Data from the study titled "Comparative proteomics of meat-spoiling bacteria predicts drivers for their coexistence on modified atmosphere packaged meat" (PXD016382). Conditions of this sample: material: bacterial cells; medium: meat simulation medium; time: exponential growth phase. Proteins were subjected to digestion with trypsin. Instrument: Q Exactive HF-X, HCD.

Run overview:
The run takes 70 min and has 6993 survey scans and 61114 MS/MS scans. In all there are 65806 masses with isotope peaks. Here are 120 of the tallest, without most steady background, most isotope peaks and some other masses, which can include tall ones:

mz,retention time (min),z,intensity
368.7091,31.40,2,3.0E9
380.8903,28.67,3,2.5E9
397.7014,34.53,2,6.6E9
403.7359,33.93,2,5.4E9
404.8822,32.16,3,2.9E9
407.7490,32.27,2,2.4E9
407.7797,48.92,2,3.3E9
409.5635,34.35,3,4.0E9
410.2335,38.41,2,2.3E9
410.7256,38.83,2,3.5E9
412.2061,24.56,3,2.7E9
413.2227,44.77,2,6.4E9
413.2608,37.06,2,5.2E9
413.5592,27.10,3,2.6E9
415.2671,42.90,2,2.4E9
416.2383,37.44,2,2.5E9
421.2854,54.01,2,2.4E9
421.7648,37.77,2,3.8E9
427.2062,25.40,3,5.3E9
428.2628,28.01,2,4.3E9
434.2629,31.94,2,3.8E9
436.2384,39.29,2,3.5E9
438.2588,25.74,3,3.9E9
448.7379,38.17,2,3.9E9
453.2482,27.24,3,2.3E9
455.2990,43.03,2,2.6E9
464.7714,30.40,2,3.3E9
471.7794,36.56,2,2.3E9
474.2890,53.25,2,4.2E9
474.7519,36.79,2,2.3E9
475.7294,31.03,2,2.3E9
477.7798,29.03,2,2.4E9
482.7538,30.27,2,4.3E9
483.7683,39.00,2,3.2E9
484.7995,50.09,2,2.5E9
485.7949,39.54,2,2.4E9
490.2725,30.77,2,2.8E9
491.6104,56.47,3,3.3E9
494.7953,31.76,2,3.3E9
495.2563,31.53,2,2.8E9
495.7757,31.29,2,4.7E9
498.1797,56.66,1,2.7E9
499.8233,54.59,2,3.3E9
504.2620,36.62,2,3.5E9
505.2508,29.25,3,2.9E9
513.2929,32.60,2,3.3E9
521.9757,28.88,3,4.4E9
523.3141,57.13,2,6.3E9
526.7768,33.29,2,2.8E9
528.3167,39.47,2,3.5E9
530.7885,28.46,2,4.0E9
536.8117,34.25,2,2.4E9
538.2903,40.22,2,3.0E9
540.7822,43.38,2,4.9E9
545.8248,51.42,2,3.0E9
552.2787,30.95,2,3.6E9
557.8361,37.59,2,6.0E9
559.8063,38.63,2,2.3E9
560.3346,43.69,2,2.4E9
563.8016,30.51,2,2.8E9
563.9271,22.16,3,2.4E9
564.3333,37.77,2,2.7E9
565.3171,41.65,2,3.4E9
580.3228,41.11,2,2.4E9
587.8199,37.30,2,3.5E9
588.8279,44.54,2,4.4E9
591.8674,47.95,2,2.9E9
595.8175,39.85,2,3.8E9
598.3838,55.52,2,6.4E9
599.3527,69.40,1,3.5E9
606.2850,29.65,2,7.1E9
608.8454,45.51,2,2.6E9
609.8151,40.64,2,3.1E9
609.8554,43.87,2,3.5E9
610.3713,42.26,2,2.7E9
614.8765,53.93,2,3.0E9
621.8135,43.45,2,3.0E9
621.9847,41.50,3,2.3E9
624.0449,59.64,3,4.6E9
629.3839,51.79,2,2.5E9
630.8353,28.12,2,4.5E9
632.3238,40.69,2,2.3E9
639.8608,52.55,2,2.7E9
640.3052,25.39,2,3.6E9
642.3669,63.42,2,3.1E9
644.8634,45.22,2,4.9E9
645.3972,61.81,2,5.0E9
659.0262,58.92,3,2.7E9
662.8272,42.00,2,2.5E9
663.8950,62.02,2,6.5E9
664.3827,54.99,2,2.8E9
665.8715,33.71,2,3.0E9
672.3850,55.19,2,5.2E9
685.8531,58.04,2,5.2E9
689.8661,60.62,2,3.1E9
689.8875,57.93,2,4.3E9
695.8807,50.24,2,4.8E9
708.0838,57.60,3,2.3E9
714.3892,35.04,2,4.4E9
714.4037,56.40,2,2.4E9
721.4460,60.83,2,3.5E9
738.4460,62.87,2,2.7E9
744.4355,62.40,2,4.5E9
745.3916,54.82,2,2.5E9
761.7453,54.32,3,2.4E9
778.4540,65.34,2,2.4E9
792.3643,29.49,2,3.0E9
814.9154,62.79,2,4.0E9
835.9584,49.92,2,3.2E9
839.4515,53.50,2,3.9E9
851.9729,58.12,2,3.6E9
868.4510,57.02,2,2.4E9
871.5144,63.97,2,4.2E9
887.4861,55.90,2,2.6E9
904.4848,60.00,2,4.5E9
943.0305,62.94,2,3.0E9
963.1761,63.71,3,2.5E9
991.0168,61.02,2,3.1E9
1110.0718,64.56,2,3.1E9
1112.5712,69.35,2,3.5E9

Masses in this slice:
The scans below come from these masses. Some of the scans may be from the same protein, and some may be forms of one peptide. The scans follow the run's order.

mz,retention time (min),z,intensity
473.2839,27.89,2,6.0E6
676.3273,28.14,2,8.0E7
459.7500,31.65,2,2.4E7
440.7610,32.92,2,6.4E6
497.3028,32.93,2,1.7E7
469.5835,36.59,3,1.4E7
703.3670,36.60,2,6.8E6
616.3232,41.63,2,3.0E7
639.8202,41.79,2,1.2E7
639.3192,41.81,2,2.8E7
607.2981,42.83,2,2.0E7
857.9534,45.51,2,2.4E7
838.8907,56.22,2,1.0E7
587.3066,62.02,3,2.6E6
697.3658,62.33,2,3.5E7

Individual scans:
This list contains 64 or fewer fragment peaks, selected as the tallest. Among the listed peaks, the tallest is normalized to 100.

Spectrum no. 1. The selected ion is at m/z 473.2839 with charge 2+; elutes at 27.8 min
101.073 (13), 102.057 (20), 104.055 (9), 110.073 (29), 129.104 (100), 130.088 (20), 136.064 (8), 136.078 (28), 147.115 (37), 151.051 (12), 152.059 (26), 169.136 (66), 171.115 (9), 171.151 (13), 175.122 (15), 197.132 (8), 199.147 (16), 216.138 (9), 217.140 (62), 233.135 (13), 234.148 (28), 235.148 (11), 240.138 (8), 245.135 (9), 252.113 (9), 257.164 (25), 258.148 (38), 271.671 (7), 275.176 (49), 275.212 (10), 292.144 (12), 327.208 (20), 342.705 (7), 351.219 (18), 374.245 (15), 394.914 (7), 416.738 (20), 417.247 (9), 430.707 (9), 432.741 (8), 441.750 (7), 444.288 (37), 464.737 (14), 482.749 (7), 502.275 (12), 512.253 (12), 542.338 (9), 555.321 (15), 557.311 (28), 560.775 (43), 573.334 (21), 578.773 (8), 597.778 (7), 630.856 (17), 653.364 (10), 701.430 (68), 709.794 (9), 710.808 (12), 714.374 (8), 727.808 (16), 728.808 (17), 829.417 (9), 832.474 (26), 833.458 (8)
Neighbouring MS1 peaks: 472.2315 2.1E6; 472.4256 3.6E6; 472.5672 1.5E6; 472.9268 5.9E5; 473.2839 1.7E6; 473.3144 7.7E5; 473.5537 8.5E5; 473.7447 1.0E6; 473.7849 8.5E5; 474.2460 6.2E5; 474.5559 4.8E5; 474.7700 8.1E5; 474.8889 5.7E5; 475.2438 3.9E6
Peak annotations:
m/z 147.115: y1
m/z 234.148: y2
m/z 444.288: y4
m/z 573.334: y5
m/z 701.430: y6
m/z 351.219: y6^2
m/z 832.474: y7
m/z 416.738: y7^2
m/z 245.135: b2
m/z 502.275: b4
m/z 129.104: y1-H2O
m/z 130.088: y1-NH3
m/z 216.138: y2-H2O
m/z 555.321: y5-H2O
m/z 342.705: y6-NH3^2
m/z 217.140: a2
m/z 102.057: imm. E
m/z 104.055: imm. M
Putative peptide: LMKEPISK
Reliability: 99%
Source protein: GntR family transcriptional regulator (CKN69_06450, A0A2R8A3E7)

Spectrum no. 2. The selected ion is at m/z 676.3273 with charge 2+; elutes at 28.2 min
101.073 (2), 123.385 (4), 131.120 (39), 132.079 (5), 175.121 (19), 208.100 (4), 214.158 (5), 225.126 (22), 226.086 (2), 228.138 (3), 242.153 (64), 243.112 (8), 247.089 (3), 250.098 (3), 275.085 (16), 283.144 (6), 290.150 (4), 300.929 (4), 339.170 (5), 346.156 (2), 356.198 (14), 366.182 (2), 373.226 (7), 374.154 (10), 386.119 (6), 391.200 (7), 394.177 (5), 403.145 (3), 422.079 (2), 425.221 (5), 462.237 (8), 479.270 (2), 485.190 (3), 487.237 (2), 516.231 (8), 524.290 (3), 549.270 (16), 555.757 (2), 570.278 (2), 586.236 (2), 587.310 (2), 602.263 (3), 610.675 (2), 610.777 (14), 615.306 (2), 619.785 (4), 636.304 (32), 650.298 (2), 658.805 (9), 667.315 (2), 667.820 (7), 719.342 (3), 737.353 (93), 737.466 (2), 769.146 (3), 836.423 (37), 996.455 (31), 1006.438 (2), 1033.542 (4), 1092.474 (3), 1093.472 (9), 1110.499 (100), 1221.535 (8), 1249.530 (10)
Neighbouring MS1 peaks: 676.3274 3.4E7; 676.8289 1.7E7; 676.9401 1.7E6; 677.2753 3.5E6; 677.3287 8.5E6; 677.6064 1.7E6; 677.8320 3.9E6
Peak annotations:
m/z 175.121: y1
m/z 290.150: y2
m/z 391.200: y3
m/z 462.237: y4
m/z 549.270: y5
m/z 636.304: y6
m/z 737.353: y7
m/z 836.423: y8
m/z 996.455: y9
m/z 1110.499: y10
m/z 555.757: y10^2
m/z 619.785: y11^2
m/z 242.153: b2
m/z 356.198: b3
m/z 516.231: b4
m/z 615.306: b5
m/z 719.342: y7-H2O
m/z 1093.472: y10-NH3
m/z 1221.535: y11-NH3
m/z 610.777: y11-H2O^2
m/z 225.126: b2-NH3
m/z 339.170: b3-NH3
m/z 214.158: a2
m/z 667.315: p-H2O^2
m/z 667.820: p-NH3^2
m/z 243.112: internal-QN
m/z 247.089: internal-NC(cam)-CO
m/z 275.085: internal-NC(cam)
m/z 374.154: internal-NC(cam)V
m/z 403.145: internal-QNC(cam)
m/z 101.073: imm. Q
Putative peptide: LQNC(cam)VTSSATDR
Reliability: 99%
Source protein: Crp/Fnr family transcriptional regulator (CKN69_08520, A0A2R7ZZQ5)

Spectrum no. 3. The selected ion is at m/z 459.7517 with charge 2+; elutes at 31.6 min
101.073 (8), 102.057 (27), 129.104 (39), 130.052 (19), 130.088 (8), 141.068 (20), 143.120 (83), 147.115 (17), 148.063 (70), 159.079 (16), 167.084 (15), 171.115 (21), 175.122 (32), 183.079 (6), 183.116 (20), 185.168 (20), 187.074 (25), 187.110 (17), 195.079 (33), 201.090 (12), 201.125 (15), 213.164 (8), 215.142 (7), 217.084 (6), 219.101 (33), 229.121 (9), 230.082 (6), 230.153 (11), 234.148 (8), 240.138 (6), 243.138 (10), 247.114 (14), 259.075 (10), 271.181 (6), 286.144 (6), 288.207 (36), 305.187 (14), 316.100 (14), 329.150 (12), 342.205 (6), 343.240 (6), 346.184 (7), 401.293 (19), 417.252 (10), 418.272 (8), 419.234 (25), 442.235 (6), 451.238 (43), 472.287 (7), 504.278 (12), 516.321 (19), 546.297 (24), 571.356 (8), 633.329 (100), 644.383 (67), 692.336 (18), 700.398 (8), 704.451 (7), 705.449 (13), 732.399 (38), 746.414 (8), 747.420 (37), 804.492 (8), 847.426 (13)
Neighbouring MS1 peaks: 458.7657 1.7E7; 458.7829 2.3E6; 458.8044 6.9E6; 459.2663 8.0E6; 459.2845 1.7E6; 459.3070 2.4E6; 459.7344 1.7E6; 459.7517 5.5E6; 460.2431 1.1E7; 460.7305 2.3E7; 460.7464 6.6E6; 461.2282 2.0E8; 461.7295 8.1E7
Peak annotations:
m/z 148.063: y1
m/z 219.101: y2
m/z 230.153: b2
m/z 343.240: b3
m/z 472.287: b4
m/z 571.356: b5
m/z 700.398: b6
m/z 130.052: y1-H2O
m/z 201.090: y2-H2O
m/z 451.238: p-NH3^2
m/z 102.057: imm. E
Putative peptide: TKIEVEAE
Reliability: 90%
Source protein: GntR family transcriptional regulator (CKN69_06450, A0A2R8A3E7)

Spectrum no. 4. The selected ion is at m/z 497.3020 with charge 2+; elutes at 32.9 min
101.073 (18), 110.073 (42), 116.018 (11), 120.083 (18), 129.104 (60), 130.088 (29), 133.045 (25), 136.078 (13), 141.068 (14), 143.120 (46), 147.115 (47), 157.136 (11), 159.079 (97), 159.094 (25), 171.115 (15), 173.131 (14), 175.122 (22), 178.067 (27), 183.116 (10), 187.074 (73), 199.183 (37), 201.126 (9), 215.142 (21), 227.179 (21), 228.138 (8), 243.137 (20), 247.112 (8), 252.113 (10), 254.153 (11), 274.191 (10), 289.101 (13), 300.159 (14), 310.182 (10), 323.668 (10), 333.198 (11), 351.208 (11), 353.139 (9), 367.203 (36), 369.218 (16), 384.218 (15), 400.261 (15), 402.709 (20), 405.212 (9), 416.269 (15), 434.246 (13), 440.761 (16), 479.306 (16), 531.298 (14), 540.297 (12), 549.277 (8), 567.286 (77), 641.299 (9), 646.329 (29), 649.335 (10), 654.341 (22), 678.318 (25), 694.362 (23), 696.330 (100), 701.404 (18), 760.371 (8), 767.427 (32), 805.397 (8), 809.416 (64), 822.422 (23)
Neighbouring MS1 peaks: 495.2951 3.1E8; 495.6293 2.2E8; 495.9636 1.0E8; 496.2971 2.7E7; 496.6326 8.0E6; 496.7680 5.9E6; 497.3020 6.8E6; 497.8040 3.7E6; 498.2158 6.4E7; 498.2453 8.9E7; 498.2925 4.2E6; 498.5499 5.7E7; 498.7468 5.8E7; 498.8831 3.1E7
Peak annotations:
m/z 175.122: y1
m/z 274.191: y2
m/z 540.297: y4
m/z 654.341: y5
m/z 767.427: y6
m/z 384.218: y6^2
m/z 440.761: y7^2
m/z 227.179: b2
m/z 199.183: a2
m/z 110.073: imm. H
Putative peptide: LLLNHEVR
Reliability: 99%
Source protein: Crp/Fnr family transcriptional regulator (CKN69_08520, A0A2R7ZZQ5)
Likely interfering peptide: C(cam)QFC(cam)HNPDTWK/3 at m/z 498.21, with y1 147.115, b2 289.101, y2 333.198, y3 434.246, y4 549.277, y5 646.329, y6 760.371

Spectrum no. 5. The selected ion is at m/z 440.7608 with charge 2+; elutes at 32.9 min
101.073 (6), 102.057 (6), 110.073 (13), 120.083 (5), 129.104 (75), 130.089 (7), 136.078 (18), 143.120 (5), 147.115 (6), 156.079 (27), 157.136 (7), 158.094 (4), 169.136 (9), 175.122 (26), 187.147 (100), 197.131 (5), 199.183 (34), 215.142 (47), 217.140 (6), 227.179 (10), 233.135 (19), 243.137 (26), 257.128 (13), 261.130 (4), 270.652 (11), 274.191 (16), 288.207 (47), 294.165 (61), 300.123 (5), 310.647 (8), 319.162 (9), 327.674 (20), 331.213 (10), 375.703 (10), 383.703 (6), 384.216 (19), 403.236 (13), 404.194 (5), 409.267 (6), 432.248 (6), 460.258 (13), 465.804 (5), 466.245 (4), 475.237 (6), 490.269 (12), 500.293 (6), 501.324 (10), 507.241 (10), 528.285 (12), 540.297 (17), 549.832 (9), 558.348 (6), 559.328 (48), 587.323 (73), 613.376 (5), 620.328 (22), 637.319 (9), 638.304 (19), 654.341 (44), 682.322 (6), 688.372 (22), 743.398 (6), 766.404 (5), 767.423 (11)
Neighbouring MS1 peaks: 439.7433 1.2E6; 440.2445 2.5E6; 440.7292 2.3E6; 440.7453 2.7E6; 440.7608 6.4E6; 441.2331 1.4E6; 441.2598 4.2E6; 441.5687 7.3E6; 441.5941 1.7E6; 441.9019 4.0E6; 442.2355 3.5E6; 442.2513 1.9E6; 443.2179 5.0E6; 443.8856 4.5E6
Compared with scan 4, the neutral mass is about 113.08 Da lighter. The two peak together, so the shorter may have broken off the longer in the ion source. Shared peaks include scan 4's b2, y1, y2, y4, y5, y6 and y6^2.
Peak annotations:
m/z 175.122: y1
m/z 274.191: y2
m/z 403.236: y3
m/z 540.297: y4
m/z 270.652: y4^2
m/z 654.341: y5
m/z 327.674: y5^2
m/z 767.423: y6
m/z 384.216: y6^2
m/z 227.179: b2
m/z 158.094: y1-NH3
m/z 637.319: y5-NH3
m/z 319.162: y5-NH3^2
m/z 375.703: y6-NH3^2
m/z 199.183: a2
m/z 432.248: p-NH3^2
m/z 102.057: imm. E
m/z 110.073: imm. H
Putative peptide: LLNHEVR
Reliability: 99%
Source protein: Crp/Fnr family transcriptional regulator (CKN69_08520, A0A2R7ZZQ5)

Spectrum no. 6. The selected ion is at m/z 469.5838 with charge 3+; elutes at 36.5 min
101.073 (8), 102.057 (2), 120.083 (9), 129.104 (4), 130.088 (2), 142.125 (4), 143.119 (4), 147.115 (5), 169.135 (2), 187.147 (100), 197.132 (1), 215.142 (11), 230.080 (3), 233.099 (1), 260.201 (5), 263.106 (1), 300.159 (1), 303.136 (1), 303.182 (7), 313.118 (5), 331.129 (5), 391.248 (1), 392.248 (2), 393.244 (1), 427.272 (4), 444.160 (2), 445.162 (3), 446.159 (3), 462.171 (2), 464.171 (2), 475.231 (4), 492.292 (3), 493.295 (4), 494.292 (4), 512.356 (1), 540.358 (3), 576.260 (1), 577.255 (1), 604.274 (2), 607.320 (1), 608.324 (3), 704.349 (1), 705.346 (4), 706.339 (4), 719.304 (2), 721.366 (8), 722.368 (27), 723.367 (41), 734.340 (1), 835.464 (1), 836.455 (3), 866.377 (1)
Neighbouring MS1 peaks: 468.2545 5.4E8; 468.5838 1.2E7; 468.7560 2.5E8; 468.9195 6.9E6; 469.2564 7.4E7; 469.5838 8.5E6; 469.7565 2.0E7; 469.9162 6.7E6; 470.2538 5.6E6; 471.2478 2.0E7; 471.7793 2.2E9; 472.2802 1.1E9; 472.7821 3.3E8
Peak annotations:
m/z 303.182: y2
m/z 475.231: y4
m/z 604.274: y5
m/z 719.304: y6
m/z 866.377: y7
m/z 427.272: b4
m/z 540.358: b5
m/z 101.073: imm. Q
m/z 102.057: imm. E
m/z 120.083: imm. F
Putative peptide: KGQILFDEGDQR via the M+1 peak
Reliability: 85%
Source protein: Crp/Fnr family transcriptional regulator (CKN69_08520, A0A2R7ZZQ5)

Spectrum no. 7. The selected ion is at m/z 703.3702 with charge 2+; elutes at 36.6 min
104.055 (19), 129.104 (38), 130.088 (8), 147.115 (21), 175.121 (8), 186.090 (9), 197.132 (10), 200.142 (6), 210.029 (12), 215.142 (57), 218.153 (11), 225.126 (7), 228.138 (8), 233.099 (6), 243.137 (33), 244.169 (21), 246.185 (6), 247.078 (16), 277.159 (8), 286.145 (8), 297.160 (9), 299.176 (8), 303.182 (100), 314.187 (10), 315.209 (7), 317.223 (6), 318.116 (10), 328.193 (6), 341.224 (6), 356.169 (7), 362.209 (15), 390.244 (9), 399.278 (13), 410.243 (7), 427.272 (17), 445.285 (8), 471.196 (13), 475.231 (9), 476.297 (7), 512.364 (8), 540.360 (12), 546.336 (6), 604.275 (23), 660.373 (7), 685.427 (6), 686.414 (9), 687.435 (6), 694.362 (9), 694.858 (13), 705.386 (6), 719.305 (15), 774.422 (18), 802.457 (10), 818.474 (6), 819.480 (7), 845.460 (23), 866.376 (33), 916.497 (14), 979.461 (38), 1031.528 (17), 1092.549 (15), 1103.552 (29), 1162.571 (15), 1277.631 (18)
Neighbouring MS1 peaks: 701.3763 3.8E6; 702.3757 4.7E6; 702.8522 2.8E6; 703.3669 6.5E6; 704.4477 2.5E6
Peak annotations:
m/z 175.121: y1
m/z 303.182: y2
m/z 475.231: y4
m/z 604.275: y5
m/z 719.305: y6
m/z 866.376: y7
m/z 979.461: y8
m/z 1092.549: y9
m/z 1277.631: y11
m/z 314.187: b3
m/z 427.272: b4
m/z 540.360: b5
m/z 687.435: b6
m/z 802.457: b7
m/z 1103.552: b10
m/z 297.160: b3-NH3
m/z 410.243: b4-NH3
m/z 399.278: a4
m/z 512.364: a5
m/z 694.362: p-H2O^2
m/z 694.858: p-NH3^2
m/z 299.176: internal-GQI
Putative peptide: KGQILFDEGDQR
Reliability: 99%
Source protein: Crp/Fnr family transcriptional regulator (CKN69_08520, A0A2R7ZZQ5)
Likely interfering peptide: EIMDAANNTGAAVK/2 at m/z 702.85, with y1 147.115, b2 243.137, y2 246.185, y3 317.223, y5 445.285, y6 546.336, y7 660.373, y8 774.422, y9 845.460, y10 916.497, y11 1031.528, y12 1162.571

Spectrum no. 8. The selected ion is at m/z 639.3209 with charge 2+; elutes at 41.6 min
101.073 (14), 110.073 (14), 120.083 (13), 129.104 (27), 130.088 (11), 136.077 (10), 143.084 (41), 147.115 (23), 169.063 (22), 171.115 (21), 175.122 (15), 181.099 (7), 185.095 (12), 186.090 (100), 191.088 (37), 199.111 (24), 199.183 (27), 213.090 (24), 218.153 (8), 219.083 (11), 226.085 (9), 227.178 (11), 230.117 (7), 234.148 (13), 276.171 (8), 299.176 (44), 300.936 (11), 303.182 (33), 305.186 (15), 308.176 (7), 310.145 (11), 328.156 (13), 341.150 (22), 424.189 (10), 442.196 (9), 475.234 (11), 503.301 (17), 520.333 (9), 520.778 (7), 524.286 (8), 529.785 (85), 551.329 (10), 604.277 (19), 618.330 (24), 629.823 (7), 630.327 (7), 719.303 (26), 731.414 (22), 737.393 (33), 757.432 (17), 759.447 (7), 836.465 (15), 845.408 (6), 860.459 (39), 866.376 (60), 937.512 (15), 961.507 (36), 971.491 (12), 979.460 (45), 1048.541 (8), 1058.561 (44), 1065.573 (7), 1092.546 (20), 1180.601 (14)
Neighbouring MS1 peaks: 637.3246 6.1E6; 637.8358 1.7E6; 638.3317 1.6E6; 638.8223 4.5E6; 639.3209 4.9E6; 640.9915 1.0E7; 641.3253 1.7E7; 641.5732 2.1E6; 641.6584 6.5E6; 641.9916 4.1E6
Against scan 7, this peptide measures about 128.10 Da lighter. The peaks in common include scan 7's y1, y2, y4, y5, y6, y7, y8 and y9. Shifted by that mass: that scan's b3 to 186.090 (b2 here), b4 to 299.176 (b3 here).
Peak annotations:
m/z 175.122: y1
m/z 303.182: y2
m/z 475.234: y4
m/z 604.277: y5
m/z 719.303: y6
m/z 866.376: y7
m/z 979.460: y8
m/z 1092.546: y9
m/z 186.090: b2
m/z 299.176: b3
m/z 169.063: b2-NH3
m/z 101.073: imm. Q
m/z 120.083: imm. F
Putative peptide: GQILFDEGDQR
Reliability: 99%
Source protein: Crp/Fnr family transcriptional regulator (CKN69_08520, A0A2R7ZZQ5)

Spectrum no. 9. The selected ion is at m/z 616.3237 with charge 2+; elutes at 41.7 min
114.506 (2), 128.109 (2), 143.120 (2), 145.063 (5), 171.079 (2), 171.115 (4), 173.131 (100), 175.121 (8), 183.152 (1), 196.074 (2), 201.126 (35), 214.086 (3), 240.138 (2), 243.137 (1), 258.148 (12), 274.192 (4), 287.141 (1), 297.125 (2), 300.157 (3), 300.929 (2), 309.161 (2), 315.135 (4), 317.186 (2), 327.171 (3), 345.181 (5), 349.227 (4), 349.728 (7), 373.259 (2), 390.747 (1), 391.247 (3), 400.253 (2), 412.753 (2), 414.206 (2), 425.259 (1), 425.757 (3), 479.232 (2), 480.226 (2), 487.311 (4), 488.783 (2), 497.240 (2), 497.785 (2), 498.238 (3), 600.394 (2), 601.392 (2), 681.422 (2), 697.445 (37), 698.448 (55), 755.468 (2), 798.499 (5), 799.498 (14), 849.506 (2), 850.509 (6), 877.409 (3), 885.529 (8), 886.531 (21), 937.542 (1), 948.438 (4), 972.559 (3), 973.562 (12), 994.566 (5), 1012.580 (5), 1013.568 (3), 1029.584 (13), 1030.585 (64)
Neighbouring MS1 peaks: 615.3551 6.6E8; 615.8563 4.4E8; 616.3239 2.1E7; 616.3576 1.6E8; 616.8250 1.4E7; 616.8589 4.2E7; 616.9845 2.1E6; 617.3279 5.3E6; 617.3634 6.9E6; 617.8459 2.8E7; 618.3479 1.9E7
Peak annotations:
m/z 877.409: y7
m/z 948.438: y8
m/z 171.115: b2
m/z 143.120: a2
Putative peptide: LGLASTESYYK
Reliability: 60%
Source protein: GntR family transcriptional regulator (CKN69_06450, A0A2R8A3E7), if the peptide is right

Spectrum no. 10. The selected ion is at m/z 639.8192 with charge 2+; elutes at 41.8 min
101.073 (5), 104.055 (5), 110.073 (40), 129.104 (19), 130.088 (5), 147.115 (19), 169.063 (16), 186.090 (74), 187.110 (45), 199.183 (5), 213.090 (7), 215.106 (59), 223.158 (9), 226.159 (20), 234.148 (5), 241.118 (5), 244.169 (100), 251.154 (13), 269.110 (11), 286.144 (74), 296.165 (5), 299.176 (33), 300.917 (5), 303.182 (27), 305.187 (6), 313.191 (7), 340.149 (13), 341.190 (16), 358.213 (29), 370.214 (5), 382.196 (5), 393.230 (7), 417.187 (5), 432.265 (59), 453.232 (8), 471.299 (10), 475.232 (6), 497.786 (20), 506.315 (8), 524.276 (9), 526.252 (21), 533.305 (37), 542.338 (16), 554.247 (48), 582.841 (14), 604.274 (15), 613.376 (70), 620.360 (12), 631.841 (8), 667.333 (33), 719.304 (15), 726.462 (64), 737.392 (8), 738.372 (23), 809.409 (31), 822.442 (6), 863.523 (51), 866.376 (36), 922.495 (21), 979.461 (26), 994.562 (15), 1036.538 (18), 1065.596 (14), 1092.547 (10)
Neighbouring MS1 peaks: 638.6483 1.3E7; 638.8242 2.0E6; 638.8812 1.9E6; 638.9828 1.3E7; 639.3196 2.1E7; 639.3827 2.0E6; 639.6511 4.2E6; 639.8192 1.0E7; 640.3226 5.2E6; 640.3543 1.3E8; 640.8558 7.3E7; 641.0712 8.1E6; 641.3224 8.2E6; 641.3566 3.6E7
Peak annotations:
m/z 303.182: y2
m/z 475.232: y4
m/z 604.274: y5
m/z 719.304: y6
m/z 866.376: y7
m/z 979.461: y8
m/z 1092.547: y9
m/z 186.090: b2
m/z 299.176: b3
m/z 169.063: b2-NH3
m/z 101.073: imm. Q
Putative peptide: GQILFDEGDQR via the M+1 peak
Reliability: 99%
Source protein: Crp/Fnr family transcriptional regulator (CKN69_08520, A0A2R7ZZQ5)

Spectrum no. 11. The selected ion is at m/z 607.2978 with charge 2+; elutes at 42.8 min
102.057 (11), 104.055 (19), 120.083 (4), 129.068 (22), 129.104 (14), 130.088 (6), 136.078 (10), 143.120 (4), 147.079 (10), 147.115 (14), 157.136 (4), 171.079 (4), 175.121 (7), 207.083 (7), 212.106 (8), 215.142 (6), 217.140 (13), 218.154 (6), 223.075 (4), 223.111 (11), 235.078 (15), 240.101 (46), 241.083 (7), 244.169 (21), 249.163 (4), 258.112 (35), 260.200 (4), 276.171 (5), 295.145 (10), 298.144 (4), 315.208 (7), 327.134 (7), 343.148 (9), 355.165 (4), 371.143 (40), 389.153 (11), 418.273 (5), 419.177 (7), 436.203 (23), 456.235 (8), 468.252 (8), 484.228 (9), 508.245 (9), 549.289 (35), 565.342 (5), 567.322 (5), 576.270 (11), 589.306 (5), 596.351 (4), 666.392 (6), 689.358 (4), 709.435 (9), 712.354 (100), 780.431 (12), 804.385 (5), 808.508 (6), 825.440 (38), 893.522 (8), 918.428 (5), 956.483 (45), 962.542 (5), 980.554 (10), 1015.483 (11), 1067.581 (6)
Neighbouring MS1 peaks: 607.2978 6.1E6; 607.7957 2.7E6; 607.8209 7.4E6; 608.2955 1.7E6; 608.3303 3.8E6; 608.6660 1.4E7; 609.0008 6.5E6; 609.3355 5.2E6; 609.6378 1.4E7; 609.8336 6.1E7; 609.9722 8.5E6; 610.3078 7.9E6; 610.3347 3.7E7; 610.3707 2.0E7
Peak annotations:
m/z 175.121: y1
m/z 276.171: y2
m/z 436.203: y3
m/z 549.289: y4
m/z 712.354: y5
m/z 825.440: y6
m/z 956.483: y7
m/z 258.112: b2
m/z 389.153: b3
m/z 419.177: y3-NH3
m/z 240.101: b2-H2O
m/z 241.083: b2-NH3
m/z 371.143: b3-H2O
m/z 484.228: b4-H2O
m/z 102.057: a1
m/z 104.055: imm. M
m/z 136.078: imm. Y
Putative peptide: EQMIYIC(cam)TR
Reliability: 99%
Source protein: Crp/Fnr family transcriptional regulator (CKN69_08520, A0A2R7ZZQ5)
Likely interfering peptide: M(ox)SSLNTFSAIK/2 at m/z 607.82, with y1 147.115, b2 235.078, y2 260.200, y4 418.273, y5 565.342, y6 666.392, y7 780.431, y8 893.522, y9 980.554, y10 1067.581

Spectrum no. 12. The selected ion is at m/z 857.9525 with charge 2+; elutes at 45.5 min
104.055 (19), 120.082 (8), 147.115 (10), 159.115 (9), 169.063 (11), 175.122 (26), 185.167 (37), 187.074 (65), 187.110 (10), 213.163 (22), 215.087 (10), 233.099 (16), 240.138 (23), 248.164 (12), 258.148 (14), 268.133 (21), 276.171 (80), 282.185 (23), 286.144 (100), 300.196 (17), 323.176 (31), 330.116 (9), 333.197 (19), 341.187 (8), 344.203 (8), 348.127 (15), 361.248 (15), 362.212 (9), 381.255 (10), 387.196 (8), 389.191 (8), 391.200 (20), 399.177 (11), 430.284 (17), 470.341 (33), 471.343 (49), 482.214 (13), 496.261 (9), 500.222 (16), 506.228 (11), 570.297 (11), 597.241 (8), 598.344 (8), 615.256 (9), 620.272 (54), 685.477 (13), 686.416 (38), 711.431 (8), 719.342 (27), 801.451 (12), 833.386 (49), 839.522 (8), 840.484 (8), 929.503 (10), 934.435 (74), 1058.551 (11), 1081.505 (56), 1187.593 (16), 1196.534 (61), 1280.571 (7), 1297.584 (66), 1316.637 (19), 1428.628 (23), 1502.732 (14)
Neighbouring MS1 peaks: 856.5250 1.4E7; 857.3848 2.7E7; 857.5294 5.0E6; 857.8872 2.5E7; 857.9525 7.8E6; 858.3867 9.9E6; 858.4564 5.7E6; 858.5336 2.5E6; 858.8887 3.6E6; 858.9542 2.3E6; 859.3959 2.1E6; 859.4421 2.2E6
Peak annotations:
m/z 147.115: y1
m/z 248.164: y2
m/z 361.248: y3
m/z 686.416: y6
m/z 801.451: y7
m/z 929.503: y8
m/z 1058.551: y9
m/z 1187.593: y10
m/z 1316.637: y11
m/z 1502.732: y13
m/z 213.163: b2
m/z 300.196: b3
m/z 282.185: b3-H2O
m/z 381.255: b4-H2O
m/z 185.167: a2
Putative peptide: VISVEEEQDPDILTK
Reliability: 99%
Source protein: GntR family transcriptional regulator (CKN69_06450, A0A2R8A3E7)
Likely interfering peptide: EGVMTDFTNVNDDTR/2 at m/z 857.39, with y1 175.122, b2 187.074, y2 276.171, b3 286.144, y3 391.200, y4 506.228, y5 620.272, y6 719.342, y7 833.386, y8 934.435, y9 1081.505, y10 1196.534, y11 1297.584, y12 1428.628

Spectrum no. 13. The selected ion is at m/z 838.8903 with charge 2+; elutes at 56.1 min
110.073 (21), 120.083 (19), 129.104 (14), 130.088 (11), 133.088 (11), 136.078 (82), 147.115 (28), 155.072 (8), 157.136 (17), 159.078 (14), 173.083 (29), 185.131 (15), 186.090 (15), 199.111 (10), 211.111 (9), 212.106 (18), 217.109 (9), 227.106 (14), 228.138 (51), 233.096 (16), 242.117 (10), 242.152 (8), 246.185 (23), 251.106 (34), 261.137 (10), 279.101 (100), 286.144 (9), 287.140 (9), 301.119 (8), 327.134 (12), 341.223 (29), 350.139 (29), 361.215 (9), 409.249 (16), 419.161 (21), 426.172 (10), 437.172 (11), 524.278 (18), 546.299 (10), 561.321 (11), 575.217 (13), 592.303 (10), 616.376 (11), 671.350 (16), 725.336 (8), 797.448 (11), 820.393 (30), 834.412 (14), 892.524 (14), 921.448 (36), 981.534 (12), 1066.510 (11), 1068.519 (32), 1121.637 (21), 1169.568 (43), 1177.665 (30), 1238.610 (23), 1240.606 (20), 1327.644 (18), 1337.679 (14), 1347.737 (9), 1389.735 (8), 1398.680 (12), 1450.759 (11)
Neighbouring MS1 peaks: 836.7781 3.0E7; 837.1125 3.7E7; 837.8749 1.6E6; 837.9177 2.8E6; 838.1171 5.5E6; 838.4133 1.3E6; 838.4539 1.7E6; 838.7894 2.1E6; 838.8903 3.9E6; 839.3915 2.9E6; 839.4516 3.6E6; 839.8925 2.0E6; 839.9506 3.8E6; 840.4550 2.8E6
Peak annotations:
m/z 147.115: y1
m/z 246.185: y2
m/z 409.249: y3
m/z 524.278: y4
m/z 671.350: y5
m/z 834.412: y6
m/z 921.448: y7
m/z 1068.519: y8
m/z 1169.568: y9
m/z 1240.606: y10
m/z 1327.644: y11
m/z 1398.680: y12
m/z 279.101: b2
m/z 350.139: b3
m/z 437.172: b4
m/z 129.104: y1-H2O
m/z 130.088: y1-NH3
m/z 419.161: b4-H2O
m/z 251.106: a2
m/z 159.078: internal-AS
m/z 426.172: internal-YFD
m/z 120.083: imm. F
m/z 136.078: imm. Y
Putative peptide: YDASATFSYFDYVK
Reliability: 99%
Source protein: Crp/Fnr family transcriptional regulator (CKN69_08520, A0A2R7ZZQ5)
Likely interfering peptide: VQLVGDDLFVTNTEK/2 at m/z 839.45, with b2 228.138, b3 341.223, y5 592.303, y11 1238.610, y12 1337.679, y13 1450.759

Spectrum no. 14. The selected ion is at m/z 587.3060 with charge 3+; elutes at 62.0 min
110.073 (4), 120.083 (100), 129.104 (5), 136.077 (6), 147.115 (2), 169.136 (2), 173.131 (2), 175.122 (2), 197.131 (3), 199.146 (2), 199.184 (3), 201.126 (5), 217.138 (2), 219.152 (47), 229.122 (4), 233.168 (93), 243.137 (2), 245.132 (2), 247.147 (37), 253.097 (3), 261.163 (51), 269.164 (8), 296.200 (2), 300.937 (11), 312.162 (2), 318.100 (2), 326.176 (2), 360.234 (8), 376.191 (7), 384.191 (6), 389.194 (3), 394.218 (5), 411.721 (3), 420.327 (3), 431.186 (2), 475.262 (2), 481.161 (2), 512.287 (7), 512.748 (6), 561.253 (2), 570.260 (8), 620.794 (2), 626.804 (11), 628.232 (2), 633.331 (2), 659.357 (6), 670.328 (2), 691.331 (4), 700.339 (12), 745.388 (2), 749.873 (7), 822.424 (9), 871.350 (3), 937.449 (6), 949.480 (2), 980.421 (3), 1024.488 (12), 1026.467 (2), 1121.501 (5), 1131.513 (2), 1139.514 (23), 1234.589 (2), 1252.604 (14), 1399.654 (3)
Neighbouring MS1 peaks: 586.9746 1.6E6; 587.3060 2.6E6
Peak annotations:
m/z 269.164: y2
m/z 384.191: y3
m/z 512.287: y4
m/z 659.357: y5
m/z 822.424: y6
m/z 411.721: y6^2
m/z 937.449: y7
m/z 1024.488: y8
m/z 512.748: y8^2
m/z 1139.514: y9
m/z 570.260: y9^2
m/z 1252.604: y10
m/z 626.804: y10^2
m/z 1399.654: y11
m/z 700.339: y11^2
m/z 749.873: y12^2
m/z 261.163: b2
m/z 360.234: b3
m/z 1121.501: y9-H2O
m/z 561.253: y9-H2O^2
m/z 1234.589: y10-H2O
m/z 691.331: y11-H2O^2
m/z 233.168: a2
m/z 201.126: internal-LD-CO
m/z 219.152: internal-FV-CO
m/z 229.122: internal-LD
m/z 247.147: internal-FV
m/z 253.097: internal-DH
m/z 376.191: internal-FLD
m/z 394.218: internal-FVF
m/z 431.186: internal-LDSD
m/z 475.262: internal-VFLD
m/z 481.161: internal-DSDY
m/z 110.073: imm. H
m/z 120.083: imm. F
m/z 136.077: imm. Y
Putative peptide: IFVFLDSDYFKDHL via the M+1 peak
Reliability: 99%
Source protein: Crp/Fnr family transcriptional regulator (CKN69_08520, A0A2R7ZZQ5)

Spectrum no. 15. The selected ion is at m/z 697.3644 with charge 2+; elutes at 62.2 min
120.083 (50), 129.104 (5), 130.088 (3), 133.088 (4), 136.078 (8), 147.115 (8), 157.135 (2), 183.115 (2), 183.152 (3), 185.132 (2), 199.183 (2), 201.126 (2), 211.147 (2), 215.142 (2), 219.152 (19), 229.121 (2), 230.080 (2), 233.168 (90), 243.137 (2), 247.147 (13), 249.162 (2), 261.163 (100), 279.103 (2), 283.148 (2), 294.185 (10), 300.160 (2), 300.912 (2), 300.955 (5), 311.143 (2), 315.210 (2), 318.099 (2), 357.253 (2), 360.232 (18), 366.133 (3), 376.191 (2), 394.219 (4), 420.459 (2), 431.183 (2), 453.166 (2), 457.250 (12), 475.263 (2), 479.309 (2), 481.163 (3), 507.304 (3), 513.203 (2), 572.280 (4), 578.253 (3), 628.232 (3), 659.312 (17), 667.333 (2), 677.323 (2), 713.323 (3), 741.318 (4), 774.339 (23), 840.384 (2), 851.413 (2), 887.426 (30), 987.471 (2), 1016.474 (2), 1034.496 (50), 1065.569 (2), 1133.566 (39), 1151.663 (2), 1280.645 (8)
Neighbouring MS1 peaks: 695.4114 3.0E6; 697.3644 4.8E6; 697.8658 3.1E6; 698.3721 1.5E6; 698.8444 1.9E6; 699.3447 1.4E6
Peak annotations:
m/z 147.115: y1
m/z 294.185: y2
m/z 457.250: y3
m/z 572.280: y4
m/z 659.312: y5
m/z 774.339: y6
m/z 887.426: y7
m/z 1034.496: y8
m/z 1133.566: y9
m/z 1280.645: y10
m/z 261.163: b2
m/z 360.232: b3
m/z 507.304: b4
m/z 129.104: y1-H2O
m/z 130.088: y1-NH3
m/z 233.168: a2
m/z 479.309: a4
m/z 201.126: internal-LD-CO
m/z 219.152: internal-FV-CO
m/z 229.121: internal-LD
m/z 247.147: internal-FV
m/z 279.103: internal-DY
m/z 283.148: internal-YF-CO
m/z 311.143: internal-YF
m/z 318.099: internal-DSD
m/z 366.133: internal-SDY
m/z 376.191: internal-FLD
m/z 394.219: internal-FVF
m/z 431.183: internal-LDSD
m/z 475.263: internal-VFLD
m/z 481.163: internal-DSDY
m/z 513.203: internal-SDYF
m/z 120.083: imm. F
m/z 136.078: imm. Y
Putative peptide: IFVFLDSDYFK
Reliability: 99%
Source protein: Crp/Fnr family transcriptional regulator (CKN69_08520, A0A2R7ZZQ5)

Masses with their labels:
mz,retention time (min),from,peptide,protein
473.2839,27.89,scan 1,LMKEPISK,GntR family transcriptional regulator (A0A2R8A3E7)
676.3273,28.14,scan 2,LQNC(cam)VTSSATDR,Crp/Fnr family transcriptional regulator (A0A2R7ZZQ5)
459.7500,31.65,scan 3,TKIEVEAE,GntR family transcriptional regulator (A0A2R8A3E7)
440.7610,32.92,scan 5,LLNHEVR,Crp/Fnr family transcriptional regulator (A0A2R7ZZQ5)
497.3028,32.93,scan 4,LLLNHEVR,Crp/Fnr family transcriptional regulator (A0A2R7ZZQ5)
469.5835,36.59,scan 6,KGQILFDEGDQR via the M+1 peak,Crp/Fnr family transcriptional regulator (A0A2R7ZZQ5)
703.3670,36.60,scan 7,KGQILFDEGDQR,Crp/Fnr family transcriptional regulator (A0A2R7ZZQ5)
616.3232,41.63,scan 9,LGLASTESYYK (uncertain),"GntR family transcriptional regulator (A0A2R8A3E7), if the peptide is right"
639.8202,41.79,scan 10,GQILFDEGDQR via the M+1 peak,Crp/Fnr family transcriptional regulator (A0A2R7ZZQ5)
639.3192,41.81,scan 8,GQILFDEGDQR,Crp/Fnr family transcriptional regulator (A0A2R7ZZQ5)
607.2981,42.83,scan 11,EQMIYIC(cam)TR,Crp/Fnr family transcriptional regulator (A0A2R7ZZQ5)
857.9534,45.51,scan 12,VISVEEEQDPDILTK,GntR family transcriptional regulator (A0A2R8A3E7)
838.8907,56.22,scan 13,YDASATFSYFDYVK,Crp/Fnr family transcriptional regulator (A0A2R7ZZQ5)
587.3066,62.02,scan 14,IFVFLDSDYFKDHL via the M+1 peak,Crp/Fnr family transcriptional regulator (A0A2R7ZZQ5)
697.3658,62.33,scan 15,IFVFLDSDYFK,Crp/Fnr family transcriptional regulator (A0A2R7ZZQ5)

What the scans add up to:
- Scans 1, 3 and 12: 3 peptides of GntR family transcriptional regulator (CKN69_06450, A0A2R8A3E7). These scans cover residues 93-107, 141-148 and 228-235 of its 235 residues. Scan 9 may belong here too.
- Scans 2, 4, 5, 6, 7, 8, 10, 11, 13, 14 and 15: 9 peptides of Crp/Fnr family transcriptional regulator (CKN69_08520, A0A2R7ZZQ5). These scans cover residues 42-53, 69-82, 127-135, 139-158 and 220-233 of its 233 residues.